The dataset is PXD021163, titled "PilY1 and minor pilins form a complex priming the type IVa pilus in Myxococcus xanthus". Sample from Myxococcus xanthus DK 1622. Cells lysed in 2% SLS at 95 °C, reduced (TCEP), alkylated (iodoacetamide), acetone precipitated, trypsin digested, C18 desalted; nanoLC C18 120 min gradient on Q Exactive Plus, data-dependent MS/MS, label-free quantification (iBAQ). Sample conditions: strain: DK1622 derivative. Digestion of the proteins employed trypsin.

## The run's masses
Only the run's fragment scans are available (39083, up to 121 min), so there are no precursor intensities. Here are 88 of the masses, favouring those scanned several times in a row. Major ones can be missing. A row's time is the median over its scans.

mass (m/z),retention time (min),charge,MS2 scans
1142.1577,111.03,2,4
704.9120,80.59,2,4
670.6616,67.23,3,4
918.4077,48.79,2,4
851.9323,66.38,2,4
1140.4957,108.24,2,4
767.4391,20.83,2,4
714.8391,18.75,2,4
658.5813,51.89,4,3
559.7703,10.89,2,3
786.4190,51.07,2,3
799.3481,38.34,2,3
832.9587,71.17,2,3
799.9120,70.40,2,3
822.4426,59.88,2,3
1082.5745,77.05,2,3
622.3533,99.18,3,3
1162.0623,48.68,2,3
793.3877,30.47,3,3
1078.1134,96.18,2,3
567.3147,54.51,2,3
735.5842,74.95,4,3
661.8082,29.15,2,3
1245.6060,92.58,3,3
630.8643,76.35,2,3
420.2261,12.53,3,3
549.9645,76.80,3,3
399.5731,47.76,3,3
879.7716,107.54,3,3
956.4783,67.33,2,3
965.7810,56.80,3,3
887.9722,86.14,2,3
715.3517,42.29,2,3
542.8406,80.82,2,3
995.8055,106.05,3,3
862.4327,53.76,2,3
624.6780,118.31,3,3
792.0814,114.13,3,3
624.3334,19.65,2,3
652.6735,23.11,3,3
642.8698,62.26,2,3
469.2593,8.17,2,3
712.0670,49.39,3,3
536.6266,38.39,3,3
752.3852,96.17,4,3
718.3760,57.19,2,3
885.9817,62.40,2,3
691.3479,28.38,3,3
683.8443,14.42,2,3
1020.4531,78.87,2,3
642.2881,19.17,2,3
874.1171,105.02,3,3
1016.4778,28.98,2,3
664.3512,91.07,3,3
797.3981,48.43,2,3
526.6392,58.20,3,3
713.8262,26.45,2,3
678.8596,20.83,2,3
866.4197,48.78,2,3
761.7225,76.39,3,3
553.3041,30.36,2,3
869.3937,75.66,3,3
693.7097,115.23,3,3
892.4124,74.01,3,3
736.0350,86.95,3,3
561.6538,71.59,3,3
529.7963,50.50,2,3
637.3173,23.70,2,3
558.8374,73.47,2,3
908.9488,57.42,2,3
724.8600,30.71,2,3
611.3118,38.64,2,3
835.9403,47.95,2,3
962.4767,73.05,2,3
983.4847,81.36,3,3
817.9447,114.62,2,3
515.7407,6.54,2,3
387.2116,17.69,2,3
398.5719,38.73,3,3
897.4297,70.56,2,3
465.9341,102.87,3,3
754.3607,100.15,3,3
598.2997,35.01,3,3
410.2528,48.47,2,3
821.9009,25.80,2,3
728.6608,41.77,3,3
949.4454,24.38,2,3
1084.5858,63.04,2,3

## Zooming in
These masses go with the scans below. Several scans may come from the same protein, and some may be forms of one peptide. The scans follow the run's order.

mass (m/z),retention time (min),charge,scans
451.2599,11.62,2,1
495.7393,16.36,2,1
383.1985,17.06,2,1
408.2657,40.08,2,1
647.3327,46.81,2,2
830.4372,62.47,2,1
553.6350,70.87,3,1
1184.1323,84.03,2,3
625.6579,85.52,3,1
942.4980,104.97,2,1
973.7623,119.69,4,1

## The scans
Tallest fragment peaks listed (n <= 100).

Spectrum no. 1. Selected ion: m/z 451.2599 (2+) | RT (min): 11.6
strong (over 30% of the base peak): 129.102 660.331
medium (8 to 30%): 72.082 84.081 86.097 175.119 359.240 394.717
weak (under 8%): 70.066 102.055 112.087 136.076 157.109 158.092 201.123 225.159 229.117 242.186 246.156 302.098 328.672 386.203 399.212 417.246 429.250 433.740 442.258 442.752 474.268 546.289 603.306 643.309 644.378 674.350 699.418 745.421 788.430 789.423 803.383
Peptide call: LKGEDLAR, probability 99%
Source protein: 5'-nucleotidase family protein (MXAN_2470, Q1D9I3)
Peaks accounted for: 84.081 (K-NH3 immonium) | 86.097 (L/I immonium) | 102.055 (E immonium) | 112.087 (R-NH3 immonium) | 157.109 (y(1)-H2O) | 158.092 (y(1)-NH3) | 175.119 (y(1)) | 201.123 (internal DL-CO) | 225.159 (b(2)-NH3) | 229.117 (internal DL) | 242.186 (b(2)) | 246.156 (y(2)) | 302.098 (internal GED) | 359.240 (y(3)) | 386.203 (y(7)-NH3²⁺) | 394.717 (y(7)²⁺) | 442.258 (p-H2O²⁺) | 474.268 (y(4)) | 603.306 (y(5)) | 643.309 (y(6)-NH3) | 660.331 (y(6)) | 788.430 (y(7))

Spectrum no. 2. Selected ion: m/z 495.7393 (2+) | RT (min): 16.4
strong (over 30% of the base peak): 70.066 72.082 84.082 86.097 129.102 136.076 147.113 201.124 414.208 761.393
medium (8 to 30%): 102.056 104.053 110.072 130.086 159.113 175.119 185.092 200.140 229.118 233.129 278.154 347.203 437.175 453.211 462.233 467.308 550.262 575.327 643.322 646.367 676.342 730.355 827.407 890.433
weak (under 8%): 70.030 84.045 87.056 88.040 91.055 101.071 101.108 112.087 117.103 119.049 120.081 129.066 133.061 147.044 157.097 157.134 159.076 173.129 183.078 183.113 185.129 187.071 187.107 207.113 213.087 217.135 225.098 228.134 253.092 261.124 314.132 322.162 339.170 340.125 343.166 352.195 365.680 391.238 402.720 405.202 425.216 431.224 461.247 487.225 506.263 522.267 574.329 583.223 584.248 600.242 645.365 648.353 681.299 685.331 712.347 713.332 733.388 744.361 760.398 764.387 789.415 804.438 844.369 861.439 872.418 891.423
Peptide call: YPSHDIMK, probability 99%
Source protein: Thiazole synthase (thiG, Q1D7A6)
Peaks accounted for: 70.066 (P immonium) | 84.082 (K-NH3 immonium) | 86.097 (L/I immonium) | 88.040 (D immonium) | 101.108 (K immonium) | 104.053 (M immonium) | 110.072 (H immonium) | 129.102 (y(1)-H2O) | 130.086 (y(1)-NH3) | 136.076 (Y immonium) | 147.113 (y(1)) | 157.097 (internal PS-CO) | 185.092 (internal PS) | 225.098 (internal SH) | 233.129 (a(2)) | 253.092 (internal HD) | 261.124 (b(2)) | 278.154 (y(2)) | 322.162 (y(5)²⁺) | 340.125 (internal SHD) | 365.680 (y(6)²⁺) | 391.238 (y(3)) | 405.202 (y(7)-H2O²⁺) | 414.208 (y(7)²⁺) | 437.175 (internal PSHD) | 453.211 (internal SHDI) | 487.225 (p-NH3²⁺) | 506.263 (y(4)) | 550.262 (internal PSHDI) | 600.242 (b(5)) | 643.322 (y(5)) | 681.299 (internal PSHDIM) | 685.331 (a(6)) | 712.347 (y(6)-H2O) | 713.332 (b(6)) | 730.355 (y(6)) | 827.407 (y(7)) | 844.369 (b(7))
Apparently also in the isolation window: VEDALNATR (2+), giving 175.119 (y(1)) | 229.118 (b(2)) | 347.203 (y(3)) | 461.247 (y(4)) | 574.329 (y(5)) | 645.365 (y(6)) | 760.398 (y(7))

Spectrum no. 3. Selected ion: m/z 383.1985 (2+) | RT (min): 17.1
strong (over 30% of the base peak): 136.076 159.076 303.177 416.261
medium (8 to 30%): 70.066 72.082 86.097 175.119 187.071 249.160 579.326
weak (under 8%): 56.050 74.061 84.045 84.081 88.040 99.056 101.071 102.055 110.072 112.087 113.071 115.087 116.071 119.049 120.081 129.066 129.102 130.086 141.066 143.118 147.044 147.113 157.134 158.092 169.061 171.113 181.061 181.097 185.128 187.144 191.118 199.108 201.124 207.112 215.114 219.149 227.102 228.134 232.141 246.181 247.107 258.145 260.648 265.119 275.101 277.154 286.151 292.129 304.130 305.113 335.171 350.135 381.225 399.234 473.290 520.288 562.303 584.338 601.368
Peptide call: DAYLAGR, probability 99%
Source protein: Thiazole synthase (thiG, Q1D7A6)
Peaks accounted for: 86.097 (L/I immonium) | 88.040 (a(1)) | 101.071 (internal AG-CO) | 112.087 (R-NH3 immonium) | 129.066 (internal AG) | 136.076 (Y immonium) | 157.134 (internal LA-CO) | 158.092 (y(1)-NH3) | 159.076 (a(2)) | 169.061 (b(2)-H2O) | 175.119 (y(1)) | 185.128 (internal LA) | 187.071 (b(2)) | 215.114 (y(2)-NH3) | 232.141 (y(2)) | 249.160 (internal YL-CO) | 277.154 (internal YL) | 286.151 (y(3)-NH3) | 303.177 (y(3)) | 350.135 (b(3)) | 399.234 (y(4)-NH3) | 416.261 (y(4)) | 562.303 (y(5)-NH3) | 579.326 (y(5))

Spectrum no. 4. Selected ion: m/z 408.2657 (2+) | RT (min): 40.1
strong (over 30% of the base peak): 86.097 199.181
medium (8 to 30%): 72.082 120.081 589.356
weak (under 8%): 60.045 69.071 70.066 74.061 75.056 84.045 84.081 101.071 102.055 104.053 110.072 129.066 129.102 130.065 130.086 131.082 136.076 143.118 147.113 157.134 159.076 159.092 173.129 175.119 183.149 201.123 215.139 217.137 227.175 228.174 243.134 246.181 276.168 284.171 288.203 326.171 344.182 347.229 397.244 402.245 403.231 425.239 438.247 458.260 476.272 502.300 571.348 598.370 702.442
Peptide call: LILETVK, probability 99%
Source protein: Thiazole synthase (thiG, Q1D7A6)
Peaks accounted for: 72.082 (V immonium) | 74.061 (T immonium) | 84.045 (E-H2O immonium) | 84.081 (K-NH3 immonium) | 86.097 (L/I immonium) | 102.055 (E immonium) | 129.102 (y(1)-H2O) | 130.086 (y(1)-NH3) | 147.113 (y(1)) | 173.129 (internal TV-CO) | 199.181 (a(2)) | 201.123 (internal TV) | 215.139 (internal LE-CO) | 227.175 (b(2)) | 243.134 (internal LE) | 246.181 (y(2)) | 326.171 (internal LET-H2O) | 344.182 (internal LET) | 347.229 (y(3)) | 458.260 (y(4)-H2O) | 476.272 (y(4)) | 571.348 (y(5)-H2O) | 589.356 (y(5)) | 702.442 (y(6))

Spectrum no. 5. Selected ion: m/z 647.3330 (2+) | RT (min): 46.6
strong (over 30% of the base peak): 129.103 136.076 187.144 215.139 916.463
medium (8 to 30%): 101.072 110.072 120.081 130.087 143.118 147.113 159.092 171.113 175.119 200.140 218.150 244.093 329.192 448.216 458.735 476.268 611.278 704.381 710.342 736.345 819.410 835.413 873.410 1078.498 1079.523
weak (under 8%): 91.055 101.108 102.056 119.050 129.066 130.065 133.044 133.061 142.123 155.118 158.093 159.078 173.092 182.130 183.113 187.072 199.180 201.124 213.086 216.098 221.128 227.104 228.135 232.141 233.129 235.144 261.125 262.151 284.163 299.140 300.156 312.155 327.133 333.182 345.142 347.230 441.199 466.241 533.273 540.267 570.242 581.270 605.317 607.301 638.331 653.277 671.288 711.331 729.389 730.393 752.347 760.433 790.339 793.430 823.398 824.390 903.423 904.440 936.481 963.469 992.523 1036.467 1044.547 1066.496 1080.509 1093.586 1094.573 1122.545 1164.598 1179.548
Peptide call: TLYPDVEETVK, probability 99%
Source protein: Thiazole synthase (thiG, Q1D7A6)
Peaks accounted for: 101.108 (K immonium) | 102.056 (E immonium) | 129.103 (y(1)-H2O) | 130.087 (y(1)-NH3) | 136.076 (Y immonium) | 147.113 (y(1)) | 183.113 (internal TV-H2O) | 187.144 (a(2)) | 201.124 (internal TV) | 213.086 (internal PD) | 215.139 (b(2)) | 233.129 (internal YP-CO) | 261.125 (internal YP) | 312.155 (internal PDV) | 347.230 (y(3)) | 441.199 (internal PDVE) | 458.735 (y(8)²⁺) | 476.268 (y(4)) | 540.267 (y(9)²⁺) | 570.242 (internal PDVEE) | 605.317 (y(5)) | 638.331 (p-H2O²⁺) | 671.288 (internal PDVEET) | 704.381 (y(6)) | 819.410 (y(7)) | 916.463 (y(8)) | 1079.523 (y(9))

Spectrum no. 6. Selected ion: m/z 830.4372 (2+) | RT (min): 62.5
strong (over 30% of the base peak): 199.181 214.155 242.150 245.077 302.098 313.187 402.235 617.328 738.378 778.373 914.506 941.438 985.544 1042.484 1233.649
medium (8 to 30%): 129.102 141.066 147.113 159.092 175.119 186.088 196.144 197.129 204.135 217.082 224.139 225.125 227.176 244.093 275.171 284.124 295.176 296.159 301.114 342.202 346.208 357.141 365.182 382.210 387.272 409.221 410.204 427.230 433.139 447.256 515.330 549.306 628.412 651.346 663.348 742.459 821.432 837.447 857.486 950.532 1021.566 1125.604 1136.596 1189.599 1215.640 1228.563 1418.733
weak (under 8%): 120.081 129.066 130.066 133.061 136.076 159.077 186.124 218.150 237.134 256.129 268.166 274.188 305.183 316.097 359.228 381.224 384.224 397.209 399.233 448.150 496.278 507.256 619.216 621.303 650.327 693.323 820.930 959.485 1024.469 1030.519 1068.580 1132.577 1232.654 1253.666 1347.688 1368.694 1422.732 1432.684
Peptide call: QLANPN(deam)ALVSGFTAAGK, probability 99%
Source protein: 5'-nucleotidase family protein (MXAN_2470, Q1D9I3)
Peaks accounted for: 120.081 (F immonium) | 129.102 (y(1)-H2O) | 147.113 (y(1)) | 186.124 (y(2)-H2O) | 204.135 (y(2)) | 214.155 (a(2)) | 224.139 (b(2)-H2O) | 225.125 (b(2)-NH3) | 242.150 (b(2)) | 275.171 (y(3)) | 284.124 (internal PN(deam)A) | 295.176 (b(3)-H2O) | 296.159 (b(3)-NH3) | 313.187 (b(3)) | 346.208 (y(4)) | 397.209 (internal PN(deam)AL) | 399.233 (a(4)) | 409.221 (b(4)-H2O) | 410.204 (b(4)-NH3) | 427.230 (b(4)) | 447.256 (y(5)) | 496.278 (internal PN(deam)ALV) | 507.256 (b(5)-NH3) | 617.328 (y(13)²⁺) | 621.303 (b(6)-H2O) | 651.346 (y(7)) | 693.323 (b(7)-NH3) | 738.378 (y(8)) | 821.432 (p-H2O²⁺) | 837.447 (y(9)) | 950.532 (y(10)) | 1021.566 (y(11)) | 1136.596 (y(12)) | 1215.640 (y(13)-H2O) | 1233.649 (y(13)) | 1347.688 (y(14)) | 1418.733 (y(15))

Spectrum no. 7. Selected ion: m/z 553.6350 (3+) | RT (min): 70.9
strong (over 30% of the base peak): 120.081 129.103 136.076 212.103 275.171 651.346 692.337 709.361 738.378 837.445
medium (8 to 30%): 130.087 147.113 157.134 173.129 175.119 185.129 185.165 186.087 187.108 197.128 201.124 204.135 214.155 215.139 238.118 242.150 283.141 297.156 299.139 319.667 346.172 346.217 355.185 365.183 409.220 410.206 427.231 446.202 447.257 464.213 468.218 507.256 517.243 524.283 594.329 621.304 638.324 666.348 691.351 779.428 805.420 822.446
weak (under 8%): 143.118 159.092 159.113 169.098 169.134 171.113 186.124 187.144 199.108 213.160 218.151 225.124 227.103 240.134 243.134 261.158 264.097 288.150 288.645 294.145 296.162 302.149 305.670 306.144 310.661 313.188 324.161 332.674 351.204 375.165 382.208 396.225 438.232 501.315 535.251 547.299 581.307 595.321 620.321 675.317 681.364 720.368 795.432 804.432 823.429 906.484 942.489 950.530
Compared with scan 6, the neutral mass is about 0.98 Da lighter. Shared peaks include scan 6's y(1), y(2), y(3), y(5), y(7), y(8), y(9) and y(10).
Peptide call: QLANPNALVSGFTAAGK, probability 99%
Source protein: 5'-nucleotidase family protein (MXAN_2470, Q1D9I3)
Peaks accounted for: 120.081 (F immonium) | 129.103 (y(1)-H2O) | 130.087 (y(1)-NH3) | 147.113 (y(1)) | 157.134 (internal LA-CO) | 185.129 (internal LA) | 185.165 (internal LV-CO) | 186.087 (internal AN) | 186.124 (y(2)-H2O) | 187.108 (y(2)-NH3) | 204.135 (y(2)) | 212.103 (internal NP) | 213.160 (internal LV) | 214.155 (a(2)) | 225.124 (b(2)-NH3) | 242.150 (b(2)) | 275.171 (y(3)) | 283.141 (internal ANP) | 296.162 (b(3)-NH3) | 306.144 (internal GFT) | 313.188 (b(3)) | 396.225 (internal LANP) | 409.220 (b(4)-H2O) | 410.206 (b(4)-NH3) | 427.231 (b(4)) | 447.257 (y(5)) | 507.256 (b(5)-NH3) | 524.283 (b(5)) | 594.329 (y(6)) | 620.321 (b(6)-H2O) | 621.304 (b(6)-NH3) | 638.324 (b(6)) | 651.346 (y(7)) | 681.364 (a(7)) | 691.351 (b(7)-H2O) | 692.337 (b(7)-NH3) | 709.361 (b(7)) | 720.368 (y(8)-H2O) | 738.378 (y(8)) | 804.432 (b(8)-H2O) | 805.420 (b(8)-NH3) | 822.446 (b(8)) | 837.445 (y(9)) | 950.530 (y(10))

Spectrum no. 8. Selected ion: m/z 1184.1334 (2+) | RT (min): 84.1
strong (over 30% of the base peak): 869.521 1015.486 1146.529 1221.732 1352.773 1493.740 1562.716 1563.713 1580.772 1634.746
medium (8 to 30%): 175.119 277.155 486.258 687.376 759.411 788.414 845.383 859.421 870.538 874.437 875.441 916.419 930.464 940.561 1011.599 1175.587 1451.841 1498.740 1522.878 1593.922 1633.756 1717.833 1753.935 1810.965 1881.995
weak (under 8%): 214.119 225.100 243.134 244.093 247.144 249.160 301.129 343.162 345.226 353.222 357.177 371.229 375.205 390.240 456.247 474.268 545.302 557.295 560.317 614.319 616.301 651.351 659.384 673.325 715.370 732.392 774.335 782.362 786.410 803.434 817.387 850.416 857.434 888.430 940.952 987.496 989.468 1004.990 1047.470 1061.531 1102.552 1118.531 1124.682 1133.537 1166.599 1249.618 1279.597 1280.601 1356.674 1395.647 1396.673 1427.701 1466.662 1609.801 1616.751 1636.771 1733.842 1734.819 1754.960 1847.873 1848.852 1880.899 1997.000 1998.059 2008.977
Peptide call: KLEDAGC(cam)AAVMPLAAPIGSGLGIR, probability 98%
Source protein: Thiazole synthase (thiG, Q1D7A6)
Peaks accounted for: 175.119 (y(1)) | 243.134 (internal LE) | 244.093 (internal DAG) | 345.226 (y(3)) | 353.222 (b(3)-H2O) | 371.229 (b(3)) | 486.258 (b(4)) | 557.295 (b(5)) | 614.319 (b(6)) | 659.384 (y(7)) | 817.387 (a(8)) | 845.383 (b(8)) | 869.521 (y(9)) | 874.437 (b(18)-H2O²⁺) | 888.430 (a(9)) | 916.419 (b(9)) | 940.561 (y(10)) | 987.496 (a(10)) | 1011.599 (y(11)) | 1015.486 (b(10)) | 1118.531 (a(11)) | 1124.682 (y(12)) | 1146.529 (b(11)) | 1221.732 (y(13)) | 1352.773 (y(14)) | 1356.674 (b(13)) | 1427.701 (b(14)) | 1451.841 (y(15)) | 1498.740 (b(15)) | 1522.878 (y(16)) | 1593.922 (y(17)) | 1753.935 (y(18)) | 1810.965 (y(19)) | 1881.995 (y(20))
Apparently also in the isolation window: VFIGAYHSPFFLDDAQGTLNR (2+), giving 247.144 (b(2)) | 560.317 (y(5)) | 651.351 (b(6)) | 759.411 (y(7)) | 788.414 (b(7)) | 875.441 (b(8)) | 989.468 (y(9)) | 1102.552 (y(10)) | 1249.618 (y(11)) | 1493.740 (y(13)) | 1580.772 (y(14)) | 1717.833 (y(15)) | 1880.899 (y(16))

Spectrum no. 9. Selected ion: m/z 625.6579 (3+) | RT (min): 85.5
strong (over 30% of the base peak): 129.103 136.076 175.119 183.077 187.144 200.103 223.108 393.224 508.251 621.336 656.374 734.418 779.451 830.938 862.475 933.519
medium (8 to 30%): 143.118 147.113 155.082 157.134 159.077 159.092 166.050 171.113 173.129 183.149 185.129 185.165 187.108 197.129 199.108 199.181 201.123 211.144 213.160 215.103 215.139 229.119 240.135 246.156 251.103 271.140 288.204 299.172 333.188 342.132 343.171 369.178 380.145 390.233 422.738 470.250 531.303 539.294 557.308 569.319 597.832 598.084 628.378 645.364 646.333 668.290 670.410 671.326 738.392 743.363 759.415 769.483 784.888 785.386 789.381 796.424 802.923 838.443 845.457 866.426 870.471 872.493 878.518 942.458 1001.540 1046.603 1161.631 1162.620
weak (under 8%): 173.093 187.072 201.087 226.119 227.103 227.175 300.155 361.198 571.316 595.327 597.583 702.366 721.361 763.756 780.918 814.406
Peptide call: AQAEGEKDLAQLLDFAR, probability 99%
Source protein: Uncharacterized protein (MXAN_4104, Q1D4Z1)
Peaks accounted for: 175.119 (y(1)) | 183.077 (b(2)-NH3) | 200.103 (b(2)) | 246.156 (y(2)) | 271.140 (b(3)) | 300.155 (internal DLA) | 393.224 (y(3)) | 422.738 (y(7)-H2O²⁺) | 508.251 (y(4)) | 621.336 (y(5)) | 645.364 (y(11)²⁺) | 734.418 (y(6)) | 738.392 (y(13)²⁺) | 802.923 (y(14)²⁺) | 838.443 (y(15)²⁺) | 845.457 (y(7)-NH3) | 862.475 (y(7)) | 933.519 (y(8)) | 942.458 (b(9)) | 1046.603 (y(9)) | 1161.631 (y(10))
Apparently also in the isolation window: SYELLDWVAR (2+), giving 251.103 (b(2)) | 380.145 (b(3)) | 531.303 (y(4)) | 646.333 (y(5)) | 759.415 (y(6)) | 1001.540 (y(8))

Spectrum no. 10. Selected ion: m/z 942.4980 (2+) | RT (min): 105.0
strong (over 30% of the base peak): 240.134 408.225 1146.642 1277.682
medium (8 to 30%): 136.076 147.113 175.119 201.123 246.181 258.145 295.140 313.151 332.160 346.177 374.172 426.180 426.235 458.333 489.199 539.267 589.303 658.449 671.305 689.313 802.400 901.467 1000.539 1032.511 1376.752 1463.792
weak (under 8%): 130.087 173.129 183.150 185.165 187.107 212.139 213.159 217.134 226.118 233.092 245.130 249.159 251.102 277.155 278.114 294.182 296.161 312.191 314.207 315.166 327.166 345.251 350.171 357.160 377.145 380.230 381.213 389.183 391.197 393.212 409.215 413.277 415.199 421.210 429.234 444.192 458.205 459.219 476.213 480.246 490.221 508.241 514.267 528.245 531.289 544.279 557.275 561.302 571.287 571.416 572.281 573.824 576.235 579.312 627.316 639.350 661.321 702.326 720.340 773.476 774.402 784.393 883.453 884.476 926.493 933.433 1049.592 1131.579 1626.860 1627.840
Peptide call: GSIYSVMPFEN(deam)SLLVVK, probability 99%
Source protein: 5'-nucleotidase family protein (MXAN_2470, Q1D9I3)
Peaks accounted for: 130.087 (y(1)-NH3) | 136.076 (Y immonium) | 147.113 (y(1)) | 173.129 (internal SI-CO) | 185.165 (internal LV-CO) | 187.107 (internal SV) | 201.123 (internal SI) | 213.159 (internal LV) | 217.134 (internal PF-CO) | 233.092 (internal YS-H2O) | 240.134 (b(3)-H2O) | 245.130 (internal PF) | 246.181 (y(2)) | 249.159 (internal IY-CO) | 251.102 (internal YS) | 258.145 (b(3)) | 277.155 (internal IY) | 314.207 (internal SLL) | 332.160 (internal YSV-H2O) | 345.251 (y(3)) | 350.171 (internal YSV) | 374.172 (internal PFE) | 393.212 (a(4)) | 413.277 (internal SLLV) | 415.199 (internal SVMP) | 421.210 (b(4)) | 429.234 (internal N(deam)SLL) | 458.333 (y(4)) | 480.246 (a(5)) | 489.199 (internal PFEN(deam)) | 508.241 (b(5)) | 571.416 (y(5)) | 573.824 (y(10)²⁺) | 576.235 (internal PFEN(deam)S) | 589.303 (b(6)-H2O) | 639.350 (y(11)²⁺) | 658.449 (y(6)) | 689.313 (internal PFEN(deam)SL) | 720.340 (b(7)-H2O) | 773.476 (y(7)) | 1049.592 (y(9)) | 1146.642 (y(10)) | 1277.682 (y(11)) | 1376.752 (y(12)) | 1463.792 (y(13)) | 1626.860 (y(14))

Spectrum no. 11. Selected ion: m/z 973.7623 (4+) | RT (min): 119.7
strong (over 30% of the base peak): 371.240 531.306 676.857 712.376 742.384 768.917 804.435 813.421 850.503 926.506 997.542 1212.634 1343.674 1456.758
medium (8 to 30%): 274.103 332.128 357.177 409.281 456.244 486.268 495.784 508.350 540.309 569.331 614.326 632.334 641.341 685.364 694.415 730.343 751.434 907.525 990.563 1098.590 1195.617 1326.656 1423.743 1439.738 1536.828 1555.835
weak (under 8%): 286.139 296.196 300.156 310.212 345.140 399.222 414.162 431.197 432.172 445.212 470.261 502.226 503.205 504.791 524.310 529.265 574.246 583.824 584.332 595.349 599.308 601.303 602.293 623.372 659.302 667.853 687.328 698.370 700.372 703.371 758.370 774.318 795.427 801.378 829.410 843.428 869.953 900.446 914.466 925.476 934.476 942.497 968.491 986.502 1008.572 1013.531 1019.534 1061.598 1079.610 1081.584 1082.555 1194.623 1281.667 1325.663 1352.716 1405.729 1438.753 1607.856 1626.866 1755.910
Peptide call: VPVIVDAGVGTASDAAIAMELGVEAVLMNTAIAGAQDPVR, probability 99%
Source protein: Thiazole synthase (thiG, Q1D7A6)
Peaks accounted for: 274.103 (internal ASD) | 286.139 (internal VDA) | 296.196 (b(3)) | 300.156 (internal ELG) | 310.212 (internal PVI) | 332.128 (internal AME) | 345.140 (internal ASDA) | 357.177 (internal GVEA) | 371.240 (y(3)) | 399.222 (internal IVDA) | 409.281 (b(4)) | 431.197 (internal MELG) | 445.212 (internal IAME) | 486.268 (y(4)) | 508.350 (b(5)) | 524.310 (internal PVIVD) | 595.349 (internal PVIVDA) | 614.326 (y(5)) | 623.372 (b(6)) | 685.364 (y(6)) | 694.415 (b(7)) | 742.384 (y(7)) | 751.434 (b(8)) | 813.421 (y(8)) | 850.503 (b(9)) | 907.525 (b(10)) | 926.506 (y(9)) | 990.563 (b(11)-H2O) | 997.542 (y(10)) | 1008.572 (b(11)) | 1061.598 (b(12)-H2O) | 1079.610 (b(12)) | 1098.590 (y(11)) | 1194.623 (y(12)-H2O) | 1195.617 (y(12)-NH3) | 1212.634 (y(12)) | 1281.667 (b(14)) | 1325.663 (y(13)-H2O) | 1326.656 (y(13)-NH3) | 1343.674 (y(13)) | 1352.716 (b(15)) | 1405.729 (b(16)-H2O) | 1423.743 (b(16)) | 1438.753 (y(14)-H2O) | 1439.738 (y(14)-NH3) | 1456.758 (y(14)) | 1536.828 (b(17)) | 1555.835 (y(15)) | 1607.856 (b(18)) | 1626.866 (y(16)) | 1755.910 (y(17))

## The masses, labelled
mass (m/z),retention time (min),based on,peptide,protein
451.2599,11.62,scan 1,LKGEDLAR,5'-nucleotidase family protein (Q1D9I3)
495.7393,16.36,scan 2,YPSHDIMK,thiG
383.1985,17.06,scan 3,DAYLAGR,thiG
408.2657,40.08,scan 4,LILETVK,thiG
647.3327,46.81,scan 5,TLYPDVEETVK,thiG
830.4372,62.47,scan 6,QLANPN(deam)ALVSGFTAAGK,5'-nucleotidase family protein (Q1D9I3)
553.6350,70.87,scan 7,QLANPNALVSGFTAAGK,5'-nucleotidase family protein (Q1D9I3)
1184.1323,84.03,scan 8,KLEDAGC(cam)AAVMPLAAPIGSGLGIR,thiG
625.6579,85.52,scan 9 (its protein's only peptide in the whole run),AQAEGEKDLAQLLDFAR,Uncharacterized protein (Q1D4Z1) (rests on one peptide)
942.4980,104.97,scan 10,GSIYSVMPFEN(deam)SLLVVK,5'-nucleotidase family protein (Q1D9I3)
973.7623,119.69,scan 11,VPVIVDAGVGTASDAAIAMELGVEAVLMNTAIAGAQDPVR,thiG

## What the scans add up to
- Scans 1, 6, 7 and 10: 3 peptides of 5'-nucleotidase family protein (MXAN_2470, Q1D9I3). These scans cover residues 400-441 of its 513 residues.
- Scans 2, 3, 4, 5, 8 and 11: 6 peptides of Thiazole synthase (thiG, Q1D7A6). These scans cover residues 26-33, 111-121, 146-169, 176-222 and 236-242 of its 261 residues.